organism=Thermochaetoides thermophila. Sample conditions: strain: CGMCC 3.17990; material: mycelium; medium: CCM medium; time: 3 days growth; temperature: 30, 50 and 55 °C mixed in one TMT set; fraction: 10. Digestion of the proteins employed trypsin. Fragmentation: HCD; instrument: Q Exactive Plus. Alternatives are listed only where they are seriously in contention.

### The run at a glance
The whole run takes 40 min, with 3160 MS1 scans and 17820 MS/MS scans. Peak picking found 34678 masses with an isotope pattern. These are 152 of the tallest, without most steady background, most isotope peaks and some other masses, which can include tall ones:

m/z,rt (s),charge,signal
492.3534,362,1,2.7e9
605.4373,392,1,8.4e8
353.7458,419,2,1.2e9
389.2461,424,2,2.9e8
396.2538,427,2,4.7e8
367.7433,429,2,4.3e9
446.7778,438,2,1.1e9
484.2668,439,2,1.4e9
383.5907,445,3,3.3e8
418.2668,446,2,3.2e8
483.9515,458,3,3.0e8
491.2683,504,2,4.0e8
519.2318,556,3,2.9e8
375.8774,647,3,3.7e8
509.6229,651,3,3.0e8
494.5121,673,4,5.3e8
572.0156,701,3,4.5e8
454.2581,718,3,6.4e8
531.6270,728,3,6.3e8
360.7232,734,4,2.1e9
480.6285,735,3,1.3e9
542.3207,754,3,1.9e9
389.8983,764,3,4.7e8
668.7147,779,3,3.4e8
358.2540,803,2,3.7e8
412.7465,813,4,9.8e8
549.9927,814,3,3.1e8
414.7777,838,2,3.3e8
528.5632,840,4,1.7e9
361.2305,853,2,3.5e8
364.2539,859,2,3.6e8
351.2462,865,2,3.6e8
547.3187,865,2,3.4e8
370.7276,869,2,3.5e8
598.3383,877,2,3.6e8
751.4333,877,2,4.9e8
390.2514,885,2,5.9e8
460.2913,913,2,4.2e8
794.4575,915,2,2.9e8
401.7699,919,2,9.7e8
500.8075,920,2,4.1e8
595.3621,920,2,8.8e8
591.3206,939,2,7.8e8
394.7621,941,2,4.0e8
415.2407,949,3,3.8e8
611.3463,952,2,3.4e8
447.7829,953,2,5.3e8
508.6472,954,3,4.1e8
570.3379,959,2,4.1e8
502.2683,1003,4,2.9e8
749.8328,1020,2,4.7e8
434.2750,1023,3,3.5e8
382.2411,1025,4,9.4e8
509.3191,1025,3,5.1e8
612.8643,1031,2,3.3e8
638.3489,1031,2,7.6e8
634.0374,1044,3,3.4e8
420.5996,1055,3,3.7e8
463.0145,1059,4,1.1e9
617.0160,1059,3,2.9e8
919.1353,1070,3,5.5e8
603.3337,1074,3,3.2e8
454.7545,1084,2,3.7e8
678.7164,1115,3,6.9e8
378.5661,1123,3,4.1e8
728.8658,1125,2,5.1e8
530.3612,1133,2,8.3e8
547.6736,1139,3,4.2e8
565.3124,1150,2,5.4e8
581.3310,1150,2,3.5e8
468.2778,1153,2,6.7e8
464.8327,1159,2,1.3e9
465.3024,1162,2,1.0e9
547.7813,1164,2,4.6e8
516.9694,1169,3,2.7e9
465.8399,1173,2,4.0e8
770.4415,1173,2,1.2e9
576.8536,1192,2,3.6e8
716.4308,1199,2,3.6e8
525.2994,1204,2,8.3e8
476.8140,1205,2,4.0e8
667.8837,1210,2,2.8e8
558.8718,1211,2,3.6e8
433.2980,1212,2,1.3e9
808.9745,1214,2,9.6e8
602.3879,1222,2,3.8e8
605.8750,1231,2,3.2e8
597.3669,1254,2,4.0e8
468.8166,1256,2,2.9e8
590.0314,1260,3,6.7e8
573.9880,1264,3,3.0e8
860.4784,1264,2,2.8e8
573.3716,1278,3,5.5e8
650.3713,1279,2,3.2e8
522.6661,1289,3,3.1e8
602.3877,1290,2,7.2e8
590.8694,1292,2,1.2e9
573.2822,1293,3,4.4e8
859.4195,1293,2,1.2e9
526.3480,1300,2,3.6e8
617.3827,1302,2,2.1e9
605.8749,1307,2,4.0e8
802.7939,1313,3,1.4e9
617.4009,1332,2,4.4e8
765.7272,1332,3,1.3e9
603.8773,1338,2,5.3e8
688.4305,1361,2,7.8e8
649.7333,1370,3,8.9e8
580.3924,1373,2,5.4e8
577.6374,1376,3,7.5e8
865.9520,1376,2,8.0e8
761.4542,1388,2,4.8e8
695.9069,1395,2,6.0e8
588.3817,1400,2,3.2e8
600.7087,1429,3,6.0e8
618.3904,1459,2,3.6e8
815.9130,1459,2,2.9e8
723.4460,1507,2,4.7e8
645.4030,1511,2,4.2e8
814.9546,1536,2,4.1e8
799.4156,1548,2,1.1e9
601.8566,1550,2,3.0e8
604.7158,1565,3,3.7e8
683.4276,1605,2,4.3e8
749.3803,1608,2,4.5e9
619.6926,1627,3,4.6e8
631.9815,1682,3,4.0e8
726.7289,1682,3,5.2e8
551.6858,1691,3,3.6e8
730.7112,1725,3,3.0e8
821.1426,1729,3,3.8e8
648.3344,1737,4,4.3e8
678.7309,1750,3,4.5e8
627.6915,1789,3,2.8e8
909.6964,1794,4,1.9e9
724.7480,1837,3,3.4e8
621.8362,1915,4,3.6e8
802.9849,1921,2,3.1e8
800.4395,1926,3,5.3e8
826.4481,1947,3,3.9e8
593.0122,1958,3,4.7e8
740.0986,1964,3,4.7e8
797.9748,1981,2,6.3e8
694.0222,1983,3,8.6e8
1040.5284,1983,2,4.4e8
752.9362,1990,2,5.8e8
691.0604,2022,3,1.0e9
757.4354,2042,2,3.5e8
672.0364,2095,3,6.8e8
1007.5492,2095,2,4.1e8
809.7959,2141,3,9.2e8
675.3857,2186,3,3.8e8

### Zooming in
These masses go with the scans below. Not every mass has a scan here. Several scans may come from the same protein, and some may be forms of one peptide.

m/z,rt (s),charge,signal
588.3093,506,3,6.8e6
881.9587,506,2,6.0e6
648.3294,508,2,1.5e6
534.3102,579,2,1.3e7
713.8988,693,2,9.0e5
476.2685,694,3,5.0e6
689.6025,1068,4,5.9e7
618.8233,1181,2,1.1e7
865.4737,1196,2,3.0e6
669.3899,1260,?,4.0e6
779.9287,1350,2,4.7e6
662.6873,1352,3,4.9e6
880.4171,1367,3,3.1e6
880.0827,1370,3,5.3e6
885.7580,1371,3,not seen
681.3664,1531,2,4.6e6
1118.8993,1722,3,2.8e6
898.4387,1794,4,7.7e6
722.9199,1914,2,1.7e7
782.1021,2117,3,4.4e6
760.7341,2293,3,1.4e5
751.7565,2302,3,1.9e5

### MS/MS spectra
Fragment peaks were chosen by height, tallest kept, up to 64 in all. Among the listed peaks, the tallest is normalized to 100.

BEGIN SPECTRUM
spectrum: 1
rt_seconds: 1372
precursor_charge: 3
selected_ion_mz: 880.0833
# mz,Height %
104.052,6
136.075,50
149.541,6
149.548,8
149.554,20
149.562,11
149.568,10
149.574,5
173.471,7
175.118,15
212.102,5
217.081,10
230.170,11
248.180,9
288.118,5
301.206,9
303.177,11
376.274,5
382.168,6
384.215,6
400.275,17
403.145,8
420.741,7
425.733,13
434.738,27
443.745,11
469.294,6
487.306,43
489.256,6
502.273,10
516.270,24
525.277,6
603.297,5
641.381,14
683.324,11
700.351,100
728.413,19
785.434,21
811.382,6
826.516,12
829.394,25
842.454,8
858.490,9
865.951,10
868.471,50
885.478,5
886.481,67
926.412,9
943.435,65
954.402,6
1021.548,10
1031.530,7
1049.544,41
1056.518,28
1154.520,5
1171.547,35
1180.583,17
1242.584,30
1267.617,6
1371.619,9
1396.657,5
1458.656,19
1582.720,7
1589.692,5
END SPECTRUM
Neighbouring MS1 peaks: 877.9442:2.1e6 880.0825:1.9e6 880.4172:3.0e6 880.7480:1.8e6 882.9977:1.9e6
Leading candidate: (tmt)-AVSPGSGTYMSEADINEPNWQR
Chance of being right: 0.99
Protein: Isoamyl alcohol oxidase-like protein (CTHT_0064240, G0SEM1, Chaetomium thermophilum)
Peaks accounted for:
y5 700.351
b8 886.481
y7 943.435
imm Y 136.075
b8-H2O 868.471
b3 487.306
b9 1049.544
y9 1171.547
y10 1242.584
y8 1056.518
y6 829.394
b7 785.434
b6 728.413
y12 1458.656
b10 1180.583
b2 400.275
y1 175.118
b5 641.381
cleaved tag 230.170
y2 303.177
y5-NH3 683.324
int SE 217.081
a9 1021.548
b1 301.206
a8 858.490
y11 1371.619
y7-NH3 926.412
int SEAD 403.145
b14 1582.720
b9-H2O 1031.530
y6-H2O 811.382
b11 1267.617
b3-H2O 469.294
y3 489.256
imm M 104.052
int PN 212.102
y13 1589.692
int SEA 288.118
b12 1396.657
y4 603.297
y9-NH3 1154.520

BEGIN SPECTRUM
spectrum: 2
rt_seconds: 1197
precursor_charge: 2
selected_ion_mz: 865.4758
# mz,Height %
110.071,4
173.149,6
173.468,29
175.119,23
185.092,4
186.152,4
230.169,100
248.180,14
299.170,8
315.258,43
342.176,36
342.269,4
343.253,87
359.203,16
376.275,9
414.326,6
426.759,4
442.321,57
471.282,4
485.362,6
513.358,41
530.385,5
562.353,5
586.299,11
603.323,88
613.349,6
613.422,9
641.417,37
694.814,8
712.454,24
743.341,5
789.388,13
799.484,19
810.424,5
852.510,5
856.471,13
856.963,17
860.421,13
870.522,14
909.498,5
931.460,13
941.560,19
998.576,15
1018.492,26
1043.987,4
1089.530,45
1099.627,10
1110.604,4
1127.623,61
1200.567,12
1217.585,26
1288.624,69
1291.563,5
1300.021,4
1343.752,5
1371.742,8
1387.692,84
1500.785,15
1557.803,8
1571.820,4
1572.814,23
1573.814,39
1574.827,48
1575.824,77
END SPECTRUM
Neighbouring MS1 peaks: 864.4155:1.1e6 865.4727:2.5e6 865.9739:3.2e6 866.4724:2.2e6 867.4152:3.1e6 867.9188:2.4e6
Leading candidate: (tmt)-IVAQASAAGEPFPSR
Chance of being right: 0.99
Protein: C2H2-type domain-containing protein (CTHT_0054450, G0SBQ9, Chaetomium thermophilum)
Peaks accounted for:
cleaved tag 230.169
y5 603.323
b1 343.253
y14 1387.692
y13 1288.624
b10 1127.623
b2 442.321
y11 1089.530
a1 315.258
b3 513.358
b4 641.417
y3-NH3 342.176
y12 1217.585
y10 1018.492
b5 712.454
y1 175.119
b8 941.560
b6 799.484
precursor-NH3++ 856.963
y3 359.203
b9 998.576
b7 870.522
y7 789.388
y9 931.460
precursor-H2O++ 856.471
y8 860.421
y12-NH3 1200.567
y5-NH3 586.299
a10 1099.627
a4 613.422
int VAQ 299.170
b12 1371.742
a3 485.362
a2 414.326
a12 1343.752
b7-H2O 852.510
b10-NH3 1110.604
int PS 185.092

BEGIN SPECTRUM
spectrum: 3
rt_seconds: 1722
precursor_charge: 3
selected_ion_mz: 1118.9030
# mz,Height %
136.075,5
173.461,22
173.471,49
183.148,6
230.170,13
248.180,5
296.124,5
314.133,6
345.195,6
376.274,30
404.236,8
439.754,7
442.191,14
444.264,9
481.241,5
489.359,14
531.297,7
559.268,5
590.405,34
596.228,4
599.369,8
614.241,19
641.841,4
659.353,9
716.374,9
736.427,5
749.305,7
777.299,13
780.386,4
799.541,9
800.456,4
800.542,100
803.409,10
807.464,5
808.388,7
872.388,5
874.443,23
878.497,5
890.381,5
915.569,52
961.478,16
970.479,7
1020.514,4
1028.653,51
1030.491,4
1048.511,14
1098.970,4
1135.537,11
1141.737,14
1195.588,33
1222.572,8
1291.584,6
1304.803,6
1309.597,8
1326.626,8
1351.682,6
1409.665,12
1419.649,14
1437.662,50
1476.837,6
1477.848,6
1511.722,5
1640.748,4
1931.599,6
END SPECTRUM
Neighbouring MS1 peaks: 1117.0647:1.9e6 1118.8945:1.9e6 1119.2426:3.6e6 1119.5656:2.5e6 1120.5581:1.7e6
Leading candidate: (tmt)-DVSQGSASSSSSQPSEQGDYIIDPITLK(tmt)
Chance of being right: 0.99
Protein: Serine-threonine rich protein (CTHT_0037230, G0S7W5, Chaetomium thermophilum)
Peaks accounted for:
y5 800.542
y6 915.569
y7 1028.653
b13 1437.662
y3 590.405
y1 376.274
b7 874.443
int PSEQGD 614.241
b8 961.478
y8 1141.737
int QPSE 442.191
b13-H2O 1419.649
b9 1048.511
y2 489.359
cleaved tag 230.170
a13 1409.665
b10 1135.537
b6 803.409
b5 716.374
b4 659.353
b2 444.264
b12 1309.597
b11 1222.572
b3 531.297
y9 1304.803
y11 isotope 1477.848
b12-H2O 1291.584
b1 345.195
int PSE 314.133
y11 1476.837
imm Y 136.075
int PSE-H2O 296.124
a9 1020.514
b9-H2O 1030.491

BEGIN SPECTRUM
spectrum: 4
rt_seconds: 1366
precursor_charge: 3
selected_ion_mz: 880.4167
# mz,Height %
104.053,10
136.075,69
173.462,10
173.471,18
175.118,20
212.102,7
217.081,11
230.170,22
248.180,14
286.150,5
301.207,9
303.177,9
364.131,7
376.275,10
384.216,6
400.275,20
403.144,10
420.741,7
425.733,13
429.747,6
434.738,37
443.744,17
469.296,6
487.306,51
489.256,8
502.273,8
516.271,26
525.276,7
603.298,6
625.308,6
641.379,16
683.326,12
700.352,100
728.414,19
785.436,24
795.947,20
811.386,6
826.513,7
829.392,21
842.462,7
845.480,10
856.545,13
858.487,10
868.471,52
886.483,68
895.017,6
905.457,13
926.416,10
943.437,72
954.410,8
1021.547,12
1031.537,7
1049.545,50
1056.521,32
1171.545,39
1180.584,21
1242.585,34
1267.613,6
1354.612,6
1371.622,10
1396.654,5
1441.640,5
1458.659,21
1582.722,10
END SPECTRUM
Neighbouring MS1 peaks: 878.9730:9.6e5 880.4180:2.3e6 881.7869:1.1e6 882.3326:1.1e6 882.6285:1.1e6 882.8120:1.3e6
Leading candidate: (tmt)-AVSPGSGTYMSEADINEPNWQR as its M+1 isotope
Chance of being right: 0.99
Protein: Isoamyl alcohol oxidase-like protein (CTHT_0064240, G0SEM1, Chaetomium thermophilum)
Peaks accounted for:
y5 700.352
y7 943.437
imm Y 136.075
b8 886.483
b8-H2O 868.471
b3 487.306
b9 1049.545
y9 1171.545
y10 1242.585
y8 1056.521
b7 785.436
cleaved tag 230.170
b10 1180.584
y6 829.392
y12 1458.659
y1 175.118
b2 400.275
b6 728.414
b5 641.379
y5-NH3 683.326
a9 1021.547
int SE 217.081
imm M 104.053
y11 1371.622
y7-NH3 926.416
a8 858.487
int SEAD 403.144
b14 1582.722
y2 303.177
b1 301.207
y3 489.256
int PN 212.102
b9-H2O 1031.537
b11 1267.613
y6-H2O 811.386
b3-H2O 469.296
y4 603.298
y2-NH3 286.150
b12 1396.654
y12-NH3 1441.640

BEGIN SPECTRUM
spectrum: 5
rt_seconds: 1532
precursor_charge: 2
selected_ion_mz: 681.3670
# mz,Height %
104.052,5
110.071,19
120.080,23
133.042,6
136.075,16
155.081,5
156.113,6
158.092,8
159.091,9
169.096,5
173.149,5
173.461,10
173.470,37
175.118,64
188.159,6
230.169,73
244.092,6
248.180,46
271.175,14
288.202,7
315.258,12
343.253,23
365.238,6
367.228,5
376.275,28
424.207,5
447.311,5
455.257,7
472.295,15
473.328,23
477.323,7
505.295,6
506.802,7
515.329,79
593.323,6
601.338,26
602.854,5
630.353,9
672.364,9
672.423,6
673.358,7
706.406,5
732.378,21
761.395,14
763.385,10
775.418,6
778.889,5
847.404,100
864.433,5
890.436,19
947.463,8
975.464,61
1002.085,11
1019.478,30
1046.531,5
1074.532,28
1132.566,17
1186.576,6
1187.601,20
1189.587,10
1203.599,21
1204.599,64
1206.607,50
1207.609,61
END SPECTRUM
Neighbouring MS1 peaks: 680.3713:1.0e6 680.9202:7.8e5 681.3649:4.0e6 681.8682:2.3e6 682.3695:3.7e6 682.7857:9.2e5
Leading candidate: (tmt)-LEEMDQVLR
Chance of being right: 0.99
Protein: Histone acetyltransferase type B catalytic subunit (CTHT_0069790, G0SHF0, Chaetomium thermophilum)
Peaks accounted for:
b5 847.404
y4 515.329
cleaved tag 230.169
y1 175.118
b6 975.464
y8 1019.478
b7 1074.532
b3 601.338
b1 343.253
b4 732.378
y7 890.436
b2 472.295
y6 761.395
y2-NH3 271.175
a1 315.258
y5 630.353
precursor-H2O++ 672.364
a6 947.463
y1-NH3 158.092
y2 288.202
int DQ 244.092
a7 1046.531
imm M 104.052

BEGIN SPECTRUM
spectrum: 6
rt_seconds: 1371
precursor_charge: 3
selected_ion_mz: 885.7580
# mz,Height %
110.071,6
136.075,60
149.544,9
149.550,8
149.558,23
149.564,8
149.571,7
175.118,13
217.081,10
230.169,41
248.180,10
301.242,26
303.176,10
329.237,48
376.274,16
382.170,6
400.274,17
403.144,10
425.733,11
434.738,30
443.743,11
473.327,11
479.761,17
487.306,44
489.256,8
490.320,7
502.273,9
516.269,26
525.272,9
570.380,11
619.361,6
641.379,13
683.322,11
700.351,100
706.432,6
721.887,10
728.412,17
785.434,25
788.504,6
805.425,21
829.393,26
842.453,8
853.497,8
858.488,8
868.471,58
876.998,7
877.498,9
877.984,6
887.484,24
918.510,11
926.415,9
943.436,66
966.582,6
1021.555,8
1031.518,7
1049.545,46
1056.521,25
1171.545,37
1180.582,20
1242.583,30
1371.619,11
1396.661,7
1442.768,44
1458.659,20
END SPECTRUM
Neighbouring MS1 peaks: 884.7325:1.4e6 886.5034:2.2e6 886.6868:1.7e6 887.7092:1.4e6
Leading candidate: (tmt)-AVSPGSGTYM(ox)SEADINEPNWQR as its M+1 isotope
Chance of being right: 0.90
Protein: Isoamyl alcohol oxidase-like protein (CTHT_0064240, G0SEM1, Chaetomium thermophilum)
Peaks accounted for:
y5 700.351
y7 943.436
imm Y 136.075
b8-H2O 868.471
b9 1049.545
b3 487.306
cleaved tag 230.169
y9 1171.545
y10 1242.583
y6 829.393
b7 785.434
y8 1056.521
y12 1458.659
b6 728.412
b2 400.274
y1 175.118
b5 641.379
y11 1371.619
y5-NH3 683.322
int SE 217.081
y2 303.176
int SEAD 403.144
y7-NH3 926.415
a9 1021.555
y3 489.256

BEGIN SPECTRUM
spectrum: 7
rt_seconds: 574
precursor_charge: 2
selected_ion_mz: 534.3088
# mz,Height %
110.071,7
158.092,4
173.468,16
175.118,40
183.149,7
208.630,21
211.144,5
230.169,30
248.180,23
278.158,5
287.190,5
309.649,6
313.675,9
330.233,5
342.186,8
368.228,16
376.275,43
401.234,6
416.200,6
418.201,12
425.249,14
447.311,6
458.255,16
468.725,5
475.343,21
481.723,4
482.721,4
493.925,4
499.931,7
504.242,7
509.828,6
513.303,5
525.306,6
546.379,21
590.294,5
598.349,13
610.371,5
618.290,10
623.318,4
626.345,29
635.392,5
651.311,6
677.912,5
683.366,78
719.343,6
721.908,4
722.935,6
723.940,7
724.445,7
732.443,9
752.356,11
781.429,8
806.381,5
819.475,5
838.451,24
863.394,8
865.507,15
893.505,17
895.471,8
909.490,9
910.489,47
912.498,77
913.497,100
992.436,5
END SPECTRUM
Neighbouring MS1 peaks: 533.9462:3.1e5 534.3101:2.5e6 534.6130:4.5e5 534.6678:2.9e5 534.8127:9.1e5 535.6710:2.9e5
Leading candidate: (tmt)-GGGGPAGPIR
Chance of being right: 0.99
Protein: C2H2-type domain-containing protein (CTHT_0054450, G0SBQ9, Chaetomium thermophilum)
Peaks accounted for:
b7 683.366
y1 175.118
cleaved tag 230.169
b6 626.345
b9 893.505
y3-NH3 368.228
b4 458.255
a9 865.507
y4-NH3 425.249
a6 598.349
y9 781.429
b3 401.234
precursor-H2O++ 525.306
b1 287.190
y6 610.371
y1-NH3 158.092

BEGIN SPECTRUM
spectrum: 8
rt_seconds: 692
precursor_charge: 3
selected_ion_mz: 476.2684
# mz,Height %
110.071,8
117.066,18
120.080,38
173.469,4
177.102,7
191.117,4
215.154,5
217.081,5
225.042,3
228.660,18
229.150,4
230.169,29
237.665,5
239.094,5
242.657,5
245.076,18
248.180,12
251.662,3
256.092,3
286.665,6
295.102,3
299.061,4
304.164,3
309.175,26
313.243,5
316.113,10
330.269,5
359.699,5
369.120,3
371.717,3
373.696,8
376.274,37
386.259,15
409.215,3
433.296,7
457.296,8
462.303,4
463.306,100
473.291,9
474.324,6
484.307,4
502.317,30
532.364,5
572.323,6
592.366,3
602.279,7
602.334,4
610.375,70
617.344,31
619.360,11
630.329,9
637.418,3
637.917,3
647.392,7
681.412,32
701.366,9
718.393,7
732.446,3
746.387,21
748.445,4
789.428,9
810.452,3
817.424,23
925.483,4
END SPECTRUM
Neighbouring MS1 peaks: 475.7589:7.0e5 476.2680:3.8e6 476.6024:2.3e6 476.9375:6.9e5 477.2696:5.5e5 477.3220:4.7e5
Leading candidate: (tmt)-LNDGATYSK(tmt)
Chance of being right: 0.90
Protein: Putative cleft lip and palate protein (CTHT_0028230, G0S7I2, Chaetomium thermophilum)
Peaks accounted for:
y2 463.306
y1 376.274
cleaved tag 230.169
b2 457.296
b3 572.323

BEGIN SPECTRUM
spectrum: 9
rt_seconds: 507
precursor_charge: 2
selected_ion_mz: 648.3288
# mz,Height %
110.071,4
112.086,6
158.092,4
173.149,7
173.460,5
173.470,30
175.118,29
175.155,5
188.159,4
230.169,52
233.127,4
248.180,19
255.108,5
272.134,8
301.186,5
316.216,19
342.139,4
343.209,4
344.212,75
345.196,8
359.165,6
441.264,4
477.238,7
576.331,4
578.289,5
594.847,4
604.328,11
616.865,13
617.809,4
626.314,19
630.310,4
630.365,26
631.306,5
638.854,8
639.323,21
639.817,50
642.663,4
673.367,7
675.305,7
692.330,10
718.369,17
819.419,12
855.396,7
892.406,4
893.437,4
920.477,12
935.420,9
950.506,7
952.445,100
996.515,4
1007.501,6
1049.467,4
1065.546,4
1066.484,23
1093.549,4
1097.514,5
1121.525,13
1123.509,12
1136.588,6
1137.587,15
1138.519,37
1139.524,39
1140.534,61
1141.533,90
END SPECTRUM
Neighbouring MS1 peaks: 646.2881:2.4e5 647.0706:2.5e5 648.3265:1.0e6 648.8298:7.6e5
Leading candidate: (tmt)-NPYNTTSNR
Chance of being right: 0.99
Protein: Ribosomal protein l34-like protein (CTHT_0071430, G0SFN0, Chaetomium thermophilum)
Peaks accounted for:
y8 952.445
b1 344.212
cleaved tag 230.169
precursor-NH3++ 639.817
y1 175.118
precursor-H2O++ 639.323
a1 316.216
b4 718.369
b8 1121.525
b6 920.477
b5 819.419
b3 604.328
y6 692.330
y8-NH3 935.420
y2-NH3 272.134
y7 855.396
y4 477.238
y6-NH3 675.305
b7 1007.501
imm R-NH3 112.086
y3-NH3 359.165
y5 578.289
b2 441.264
y1-NH3 158.092
a8 1093.549
a3 576.331

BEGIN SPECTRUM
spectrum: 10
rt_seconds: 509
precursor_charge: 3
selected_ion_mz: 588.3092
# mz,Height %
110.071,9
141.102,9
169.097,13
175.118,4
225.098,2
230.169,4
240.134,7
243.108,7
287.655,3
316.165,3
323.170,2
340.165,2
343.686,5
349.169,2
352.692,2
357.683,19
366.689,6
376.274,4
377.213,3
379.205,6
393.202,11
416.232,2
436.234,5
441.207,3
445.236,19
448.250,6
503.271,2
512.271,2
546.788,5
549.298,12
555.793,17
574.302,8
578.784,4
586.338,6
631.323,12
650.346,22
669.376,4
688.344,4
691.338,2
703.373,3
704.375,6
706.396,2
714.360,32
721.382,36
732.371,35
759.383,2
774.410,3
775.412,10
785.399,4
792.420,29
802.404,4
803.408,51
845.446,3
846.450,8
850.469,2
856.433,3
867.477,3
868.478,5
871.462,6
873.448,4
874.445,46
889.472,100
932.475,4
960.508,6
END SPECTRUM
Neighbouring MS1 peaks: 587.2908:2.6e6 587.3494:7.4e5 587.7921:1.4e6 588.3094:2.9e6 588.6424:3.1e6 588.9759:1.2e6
Leading candidate: (tmt)-TNEGTAAPAATTATTR
Chance of being right: 0.99
Protein: tRNA pseudouridine(55) synthase (CTHT_0062270, G0SE35, Chaetomium thermophilum)
Peaks accounted for:
y9 889.472
b6 803.408
b7 874.445
y7 721.382
b5 732.371
b5-H2O 714.360
y8 792.420
y6 650.346
y9++ 445.236
int AP 169.097
b4 631.323
y5 549.298
a6 775.412
int AP-CO 141.102
a7 846.450
b3 574.302
int AAP 240.134
y9-H2O 871.462
y10 960.508
a5 704.375
y4 448.250
y9-H2O++ 436.234
y1 175.118
cleaved tag 230.169
b6-H2O 785.399
y8-H2O 774.410
y7-H2O 703.373
b7-H2O 856.433
y3 377.213

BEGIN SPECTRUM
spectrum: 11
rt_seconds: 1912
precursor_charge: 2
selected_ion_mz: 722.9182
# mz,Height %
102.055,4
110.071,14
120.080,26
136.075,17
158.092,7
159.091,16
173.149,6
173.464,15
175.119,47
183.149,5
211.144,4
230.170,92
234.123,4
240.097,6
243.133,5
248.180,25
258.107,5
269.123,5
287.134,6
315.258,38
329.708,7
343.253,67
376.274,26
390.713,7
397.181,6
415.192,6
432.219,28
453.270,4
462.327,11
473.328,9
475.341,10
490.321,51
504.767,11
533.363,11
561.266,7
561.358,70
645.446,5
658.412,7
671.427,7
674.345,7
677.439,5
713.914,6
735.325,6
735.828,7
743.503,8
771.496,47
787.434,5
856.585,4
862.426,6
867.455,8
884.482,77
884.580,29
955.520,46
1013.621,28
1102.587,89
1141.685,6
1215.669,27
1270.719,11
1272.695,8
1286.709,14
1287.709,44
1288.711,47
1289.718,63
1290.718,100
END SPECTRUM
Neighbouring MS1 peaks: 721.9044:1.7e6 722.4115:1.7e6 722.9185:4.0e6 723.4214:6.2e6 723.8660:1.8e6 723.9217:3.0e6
Leading candidate: (tmt)-LFAPLLEQER
Chance of being right: 0.99
Protein: tRNA pseudouridine(55) synthase (CTHT_0062270, G0SE35, Chaetomium thermophilum)
Peaks accounted for:
cleaved tag 230.170
y9 1102.587
y7 884.482
b3 561.358
b1 343.253
b2 490.321
b5 771.496
y1 175.119
y8 955.520
a1 315.258
b6 884.580
y3 432.219
b7 1013.621
imm F 120.080
b9 1270.719
a2 462.327
a3 533.363
a5 743.503
y7-NH3 867.455
b4 658.412
y1-NH3 158.092
y4 561.266
y5 674.345
b8 1141.685
precursor-H2O++ 713.914
int EQ-H2O 240.097
y3-NH3 415.192
y2-NH3 287.134
int PL-CO 183.149
int EQ 258.107
int LE 243.133
y6 787.434
int PLLE 453.270
a6 856.585
imm E 102.055
int PL 211.144

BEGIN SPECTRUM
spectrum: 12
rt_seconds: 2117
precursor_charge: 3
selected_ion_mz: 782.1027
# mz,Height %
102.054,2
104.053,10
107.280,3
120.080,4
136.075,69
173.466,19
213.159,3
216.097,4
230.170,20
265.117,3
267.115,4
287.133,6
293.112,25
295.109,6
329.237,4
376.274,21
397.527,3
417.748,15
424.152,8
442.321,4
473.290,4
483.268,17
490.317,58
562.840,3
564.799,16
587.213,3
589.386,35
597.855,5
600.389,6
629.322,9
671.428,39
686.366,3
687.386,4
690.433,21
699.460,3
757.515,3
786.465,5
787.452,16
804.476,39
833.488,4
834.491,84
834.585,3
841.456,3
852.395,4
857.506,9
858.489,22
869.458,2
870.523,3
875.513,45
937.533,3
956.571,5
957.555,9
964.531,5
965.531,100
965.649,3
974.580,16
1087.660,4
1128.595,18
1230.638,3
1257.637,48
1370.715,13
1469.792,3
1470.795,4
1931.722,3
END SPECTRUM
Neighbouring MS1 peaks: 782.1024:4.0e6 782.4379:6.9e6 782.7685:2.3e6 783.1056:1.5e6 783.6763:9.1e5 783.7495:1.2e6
Leading candidate: (tmt)-VLGTAYMYELVANTVNK(tmt)
Chance of being right: 0.99
Protein: Putative cap-binding protein (CTHT_0061970, G0SE05, Chaetomium thermophilum)
Peaks accounted for:
b7 965.531
b6 834.491
imm Y 136.075
y2 490.317
b9 1257.637
y6 875.513
y5 804.476
b5 671.428
y3 589.386
int YE 293.112
y6-NH3 858.489
y4 690.433
y1 376.274
cleaved tag 230.170
b8 1128.595
y7 974.580
y5-NH3 787.452
b10 1370.715
imm M 104.053
y6-H2O 857.506
y7-NH3 957.555
int MYE 424.152
int YM 295.109
b4 600.389
int ANT 287.133
y7-H2O 956.571
y5-H2O 786.465
y8 1087.660
b1 329.237
b2 442.321
int YM-CO 267.115
b11 isotope 1470.795
y2-NH3 473.290
int NT 216.097
int YE-CO 265.117
b11 1469.792
int YMYE 587.213
int LV 213.159
a7 937.533
imm E 102.054

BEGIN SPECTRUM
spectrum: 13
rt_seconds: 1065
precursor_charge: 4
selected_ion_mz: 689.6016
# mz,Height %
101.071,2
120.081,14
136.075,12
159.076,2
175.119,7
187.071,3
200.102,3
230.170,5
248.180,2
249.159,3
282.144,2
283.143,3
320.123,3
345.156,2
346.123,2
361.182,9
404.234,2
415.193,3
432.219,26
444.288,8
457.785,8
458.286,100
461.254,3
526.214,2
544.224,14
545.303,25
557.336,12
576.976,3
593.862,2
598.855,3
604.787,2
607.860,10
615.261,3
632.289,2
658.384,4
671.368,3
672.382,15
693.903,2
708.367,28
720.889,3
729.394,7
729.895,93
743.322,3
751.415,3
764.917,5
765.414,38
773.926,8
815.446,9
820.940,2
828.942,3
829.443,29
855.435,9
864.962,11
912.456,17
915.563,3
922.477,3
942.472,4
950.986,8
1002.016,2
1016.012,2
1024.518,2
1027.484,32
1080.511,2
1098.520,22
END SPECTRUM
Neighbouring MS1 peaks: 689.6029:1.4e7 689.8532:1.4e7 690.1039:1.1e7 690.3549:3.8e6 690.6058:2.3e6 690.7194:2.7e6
Leading candidate: unidentified

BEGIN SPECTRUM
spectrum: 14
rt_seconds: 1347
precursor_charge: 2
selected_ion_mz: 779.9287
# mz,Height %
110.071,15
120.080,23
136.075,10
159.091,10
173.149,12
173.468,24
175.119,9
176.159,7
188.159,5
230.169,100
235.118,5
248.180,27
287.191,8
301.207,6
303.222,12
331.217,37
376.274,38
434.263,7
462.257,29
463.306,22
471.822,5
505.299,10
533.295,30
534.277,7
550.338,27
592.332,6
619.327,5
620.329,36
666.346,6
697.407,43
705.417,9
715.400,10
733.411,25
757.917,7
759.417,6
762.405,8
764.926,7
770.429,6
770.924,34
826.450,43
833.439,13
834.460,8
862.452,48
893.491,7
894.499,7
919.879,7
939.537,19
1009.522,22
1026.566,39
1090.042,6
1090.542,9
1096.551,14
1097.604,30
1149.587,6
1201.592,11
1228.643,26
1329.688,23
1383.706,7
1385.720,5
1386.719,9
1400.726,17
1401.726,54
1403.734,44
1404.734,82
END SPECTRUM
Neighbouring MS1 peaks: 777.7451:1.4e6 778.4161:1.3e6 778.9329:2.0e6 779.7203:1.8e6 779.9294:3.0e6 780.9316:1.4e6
Leading candidate: (tmt)-TMASIEFSSK(tmt)
Chance of being right: 0.99
Protein: Putative cleft lip and palate protein (CTHT_0028230, G0S7I2, Chaetomium thermophilum)
Peaks accounted for:
cleaved tag 230.169
b6 862.452
y5 826.450
y4 697.407
y7 1026.566
y1 376.274
b1 331.217
b4 620.329
precursor-H2O++ 770.924
y8 1097.604
b3 533.295
b2 462.257
y3 550.338
y9 1228.643
b5 733.411
imm F 120.080
y2 463.306
b7 1009.522
y6 939.537
b8 1096.551
a1 303.222
b5-H2O 715.400
a3 505.299
a5 705.417
a6 834.460
a2 434.263
a4 592.332

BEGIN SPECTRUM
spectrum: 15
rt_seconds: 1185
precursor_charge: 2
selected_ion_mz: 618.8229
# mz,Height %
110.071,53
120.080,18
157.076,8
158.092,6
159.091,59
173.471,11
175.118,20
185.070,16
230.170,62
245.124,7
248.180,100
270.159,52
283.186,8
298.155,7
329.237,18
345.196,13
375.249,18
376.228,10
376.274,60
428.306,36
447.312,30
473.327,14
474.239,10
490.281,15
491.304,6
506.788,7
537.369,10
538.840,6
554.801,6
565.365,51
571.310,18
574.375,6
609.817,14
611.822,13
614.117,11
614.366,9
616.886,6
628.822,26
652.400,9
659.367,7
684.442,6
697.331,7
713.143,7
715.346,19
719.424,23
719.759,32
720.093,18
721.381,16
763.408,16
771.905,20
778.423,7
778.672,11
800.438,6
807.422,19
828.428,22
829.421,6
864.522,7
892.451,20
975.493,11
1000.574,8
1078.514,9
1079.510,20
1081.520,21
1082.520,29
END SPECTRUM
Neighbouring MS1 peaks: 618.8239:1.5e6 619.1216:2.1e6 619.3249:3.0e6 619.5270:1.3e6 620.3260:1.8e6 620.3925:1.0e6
Leading candidate: (tmt)-DEGPSLFSR
Chance of being right: 0.90
Protein: Putative cleft lip and palate protein (CTHT_0028230, G0S7I2, Chaetomium thermophilum)
Peaks accounted for:
cleaved tag 230.170
b6 828.428
y8 892.451
y1 175.118
b5 715.346
imm F 120.080
y7 763.408
precursor-H2O++ 609.817
b1 345.196
b7 975.493
b2 474.239
b5-H2O 697.331
y2-NH3 245.124
a6 800.438
y1-NH3 158.092

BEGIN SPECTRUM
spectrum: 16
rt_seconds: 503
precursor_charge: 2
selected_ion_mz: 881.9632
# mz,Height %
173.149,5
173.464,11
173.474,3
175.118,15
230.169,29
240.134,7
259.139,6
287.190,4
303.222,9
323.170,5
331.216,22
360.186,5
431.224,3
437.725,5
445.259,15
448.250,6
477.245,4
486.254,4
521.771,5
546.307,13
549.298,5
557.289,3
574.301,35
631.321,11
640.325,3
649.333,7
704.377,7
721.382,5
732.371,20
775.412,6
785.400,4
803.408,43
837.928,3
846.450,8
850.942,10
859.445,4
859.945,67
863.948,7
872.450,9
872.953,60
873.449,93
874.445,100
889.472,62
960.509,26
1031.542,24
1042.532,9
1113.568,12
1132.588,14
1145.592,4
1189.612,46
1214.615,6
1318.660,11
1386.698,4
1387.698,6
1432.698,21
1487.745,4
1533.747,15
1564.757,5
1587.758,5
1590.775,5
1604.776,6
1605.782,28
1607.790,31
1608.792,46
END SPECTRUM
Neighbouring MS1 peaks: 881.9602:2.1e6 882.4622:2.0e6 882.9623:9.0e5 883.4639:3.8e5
The same neutral mass as scan 10, at another charge and at about the same time. Recurring here: that scan's b6, b7, y1, y4, y5, y7, y9 and y10.
Leading candidate: (tmt)-TNEGTAAPAATTATTR
Chance of being right: 0.90
Protein: tRNA pseudouridine(55) synthase (CTHT_0062270, G0SE35, Chaetomium thermophilum)
Peaks accounted for:
b7 874.445
precursor-NH3++ 873.449
y9 889.472
precursor-H2O++ 872.953
y13 1189.612
b6 803.408
b3 574.301
cleaved tag 230.169
y10 960.509
y11 1031.542
b1 331.216
y15 1432.698
b5 732.371
y1 175.118
b2 445.259
y12 1132.588
a3 546.307
b10 1113.568
y14 1318.660
b4 631.321
b9 1042.532
a1 303.222
y9-NH3 872.450
a7 846.450
a5 704.377
int AAP 240.134
a6 775.412
y2-NH3 259.139
b11 1214.615
b13 isotope 1387.698
y4 448.250
y7 721.382
y3-NH3 360.186
y5 549.298
b13 1386.698
b6-H2O 785.400
b14 1487.745
y4-NH3 431.224

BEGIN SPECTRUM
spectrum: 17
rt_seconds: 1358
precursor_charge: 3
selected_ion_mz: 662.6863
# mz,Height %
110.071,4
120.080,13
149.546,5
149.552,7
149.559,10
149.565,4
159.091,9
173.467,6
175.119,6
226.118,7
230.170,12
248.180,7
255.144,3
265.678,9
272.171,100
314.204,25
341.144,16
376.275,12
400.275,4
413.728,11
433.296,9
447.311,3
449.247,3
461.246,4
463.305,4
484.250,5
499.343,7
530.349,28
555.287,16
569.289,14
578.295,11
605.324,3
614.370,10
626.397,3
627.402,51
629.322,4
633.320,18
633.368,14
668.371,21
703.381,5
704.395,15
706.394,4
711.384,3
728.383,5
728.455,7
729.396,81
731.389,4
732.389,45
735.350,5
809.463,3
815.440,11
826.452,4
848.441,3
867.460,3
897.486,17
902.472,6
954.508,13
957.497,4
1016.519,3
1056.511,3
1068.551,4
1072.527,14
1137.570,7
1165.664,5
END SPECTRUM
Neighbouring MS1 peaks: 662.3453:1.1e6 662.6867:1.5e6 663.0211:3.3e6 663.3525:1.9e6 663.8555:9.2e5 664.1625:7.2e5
Leading candidate: (tmt)-AMSNVPQDWTPPGK(tmt)
Chance of being right: 0.99
Protein: Histone acetyltransferase type B catalytic subunit (CTHT_0069790, G0SHF0, Chaetomium thermophilum)
Peaks accounted for:
y4 627.402
b5 732.389
y3 530.349
y4++ 314.204
y10-H2O++ 668.371
b4 633.320
int PQD 341.144
a5 704.395
b8 1072.527
cleaved tag 230.170
y1 376.275
y3++ 265.678
imm W 159.091
y2 433.296
y5 728.455
b7 957.497
a4 605.324

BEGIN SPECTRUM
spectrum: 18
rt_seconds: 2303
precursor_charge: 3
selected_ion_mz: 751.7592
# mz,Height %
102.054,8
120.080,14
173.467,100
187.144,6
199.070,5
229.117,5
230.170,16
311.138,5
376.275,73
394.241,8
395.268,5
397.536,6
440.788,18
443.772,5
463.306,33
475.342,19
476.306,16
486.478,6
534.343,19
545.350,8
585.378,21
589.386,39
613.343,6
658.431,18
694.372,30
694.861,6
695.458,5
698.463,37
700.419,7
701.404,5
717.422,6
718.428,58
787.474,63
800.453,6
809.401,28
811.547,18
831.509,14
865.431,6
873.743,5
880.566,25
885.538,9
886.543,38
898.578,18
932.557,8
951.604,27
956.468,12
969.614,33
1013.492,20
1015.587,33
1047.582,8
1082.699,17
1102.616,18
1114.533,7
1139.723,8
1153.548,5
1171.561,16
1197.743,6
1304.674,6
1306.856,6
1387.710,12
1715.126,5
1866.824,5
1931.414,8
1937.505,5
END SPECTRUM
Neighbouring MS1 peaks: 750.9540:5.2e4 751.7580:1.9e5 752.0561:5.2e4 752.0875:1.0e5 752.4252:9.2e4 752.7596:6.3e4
Leading candidate: (tmt)-LLELLSALGTGFDC(cam)ASK(tmt)
Chance of being right: 0.90
Protein: Ornithine decarboxylase (CTHT_0066290, G0SGG9, Chaetomium thermophilum)
Peaks accounted for:
y1 376.275
b4 698.463
y2 463.306
b7 969.614
y4 694.372
y5 809.401
b7-H2O 951.604
b6-H2O 880.566
b3 585.378
y7 1013.492
y3 534.343
b6 898.578
b5 811.547
b8 1082.699
y9 1171.561
cleaved tag 230.170
imm F 120.080
y6 956.468
b9 1139.723
imm E 102.054
y8 1114.533
y9-H2O 1153.548

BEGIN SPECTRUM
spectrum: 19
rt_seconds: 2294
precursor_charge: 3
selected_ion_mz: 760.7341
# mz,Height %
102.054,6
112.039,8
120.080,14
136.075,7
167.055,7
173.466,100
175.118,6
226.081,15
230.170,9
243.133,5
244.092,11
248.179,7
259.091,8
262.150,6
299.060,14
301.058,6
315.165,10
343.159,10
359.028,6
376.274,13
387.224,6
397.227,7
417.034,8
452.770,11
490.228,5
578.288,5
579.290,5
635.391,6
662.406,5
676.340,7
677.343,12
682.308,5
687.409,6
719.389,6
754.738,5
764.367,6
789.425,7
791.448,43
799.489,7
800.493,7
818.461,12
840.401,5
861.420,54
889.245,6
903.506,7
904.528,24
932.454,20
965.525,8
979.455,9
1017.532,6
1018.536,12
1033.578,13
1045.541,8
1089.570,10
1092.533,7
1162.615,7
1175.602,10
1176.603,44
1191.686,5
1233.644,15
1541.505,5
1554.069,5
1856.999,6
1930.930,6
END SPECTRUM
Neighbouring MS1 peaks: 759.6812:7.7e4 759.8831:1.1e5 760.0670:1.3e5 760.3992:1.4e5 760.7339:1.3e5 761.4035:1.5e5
Leading candidate: (tmt)-ALFTEIEEALAPWASSSAR as its M+2 isotope
Chance of being right: 0.99
Protein: Putative cap-binding protein (CTHT_0061970, G0SE05, Chaetomium thermophilum)
Peaks accounted for:
y8 861.420
b5 791.448
b6 904.528
y9 932.454
b9 1233.644
imm F 120.080
b7 1033.578
cleaved tag 230.170
y10 1045.541
b8 1162.615
y1 175.118
y7 764.367
imm E 102.054
b4 662.406
y5-NH3 490.228
y6 isotope 579.290
y6 578.288

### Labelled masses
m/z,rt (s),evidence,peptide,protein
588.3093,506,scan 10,(tmt)-TNEGTAAPAATTATTR,tRNA pseudouridine(55) synthase (G0SE35)
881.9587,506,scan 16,(tmt)-TNEGTAAPAATTATTR,tRNA pseudouridine(55) synthase (G0SE35)
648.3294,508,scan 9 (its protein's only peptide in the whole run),(tmt)-NPYNTTSNR,Ribosomal protein l34-like protein (G0SFN0) (rests on one peptide)
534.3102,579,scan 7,(tmt)-GGGGPAGPIR,C2H2-type domain-containing protein (G0SBQ9)
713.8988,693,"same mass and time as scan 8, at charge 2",(tmt)-LNDGATYSK(tmt),Putative cleft lip and palate protein (G0S7I2)
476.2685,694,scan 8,(tmt)-LNDGATYSK(tmt),Putative cleft lip and palate protein (G0S7I2)
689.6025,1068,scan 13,unknown,-
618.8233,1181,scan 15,(tmt)-DEGPSLFSR,Putative cleft lip and palate protein (G0S7I2)
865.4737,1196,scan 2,(tmt)-IVAQASAAGEPFPSR,C2H2-type domain-containing protein (G0SBQ9)
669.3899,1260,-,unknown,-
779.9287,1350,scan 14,(tmt)-TMASIEFSSK(tmt),Putative cleft lip and palate protein (G0S7I2)
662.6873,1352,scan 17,(tmt)-AMSNVPQDWTPPGK(tmt),Histone acetyltransferase type B catalytic subunit (G0SHF0)
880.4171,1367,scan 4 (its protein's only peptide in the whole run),(tmt)-AVSPGSGTYMSEADINEPNWQR as its M+1 isotope,Isoamyl alcohol oxidase-like protein (G0SEM1) (rests on one peptide)
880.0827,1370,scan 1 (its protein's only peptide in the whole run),(tmt)-AVSPGSGTYMSEADINEPNWQR,Isoamyl alcohol oxidase-like protein (G0SEM1) (rests on one peptide)
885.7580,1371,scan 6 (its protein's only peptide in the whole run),(tmt)-AVSPGSGTYM(ox)SEADINEPNWQR as its M+1 isotope,Isoamyl alcohol oxidase-like protein (G0SEM1) (rests on one peptide)
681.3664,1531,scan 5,(tmt)-LEEMDQVLR,Histone acetyltransferase type B catalytic subunit (G0SHF0)
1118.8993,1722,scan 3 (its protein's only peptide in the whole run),(tmt)-DVSQGSASSSSSQPSEQGDYIIDPITLK(tmt),Serine-threonine rich protein (G0S7W5) (rests on one peptide)
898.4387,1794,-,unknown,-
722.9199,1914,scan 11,(tmt)-LFAPLLEQER,tRNA pseudouridine(55) synthase (G0SE35)
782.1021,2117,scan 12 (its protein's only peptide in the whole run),(tmt)-VLGTAYMYELVANTVNK(tmt),Putative cap-binding protein (G0SE05) (rests on one peptide)
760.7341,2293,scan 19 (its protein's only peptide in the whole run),(tmt)-ALFTEIEEALAPWASSSAR as its M+2 isotope,Putative cap-binding protein (G0SE05) (rests on one peptide)
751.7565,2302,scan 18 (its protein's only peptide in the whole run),(tmt)-LLELLSALGTGFDC(cam)ASK(tmt),Ornithine decarboxylase (G0SGG9) (rests on one peptide)

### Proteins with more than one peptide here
- Scans 2 and 7: 2 peptides of C2H2-type domain-containing protein (CTHT_0054450, G0SBQ9, Chaetomium thermophilum). These scans cover residues 575-589 and 805-814 of its 908 residues.
- Scans 5 and 17: 2 peptides of Histone acetyltransferase type B catalytic subunit (CTHT_0069790, G0SHF0, Chaetomium thermophilum). These scans cover residues 110-123 and 226-234 of its 509 residues.
- Scans 8, 14 and 15: 3 peptides of Putative cleft lip and palate protein (CTHT_0028230, G0S7I2, Chaetomium thermophilum). These scans cover residues 19-27, 78-86 and 320-329 of its 659 residues.
- Scans 10, 11 and 16: 2 peptides of tRNA pseudouridine(55) synthase (CTHT_0062270, G0SE35, Chaetomium thermophilum). These scans cover residues 37-46 and 273-288 of its 454 residues.
- Scans 12 and 19: 2 peptides of Putative cap-binding protein (CTHT_0061970, G0SE05, Chaetomium thermophilum). These scans cover residues 680-696 and 731-749 of its 841 residues.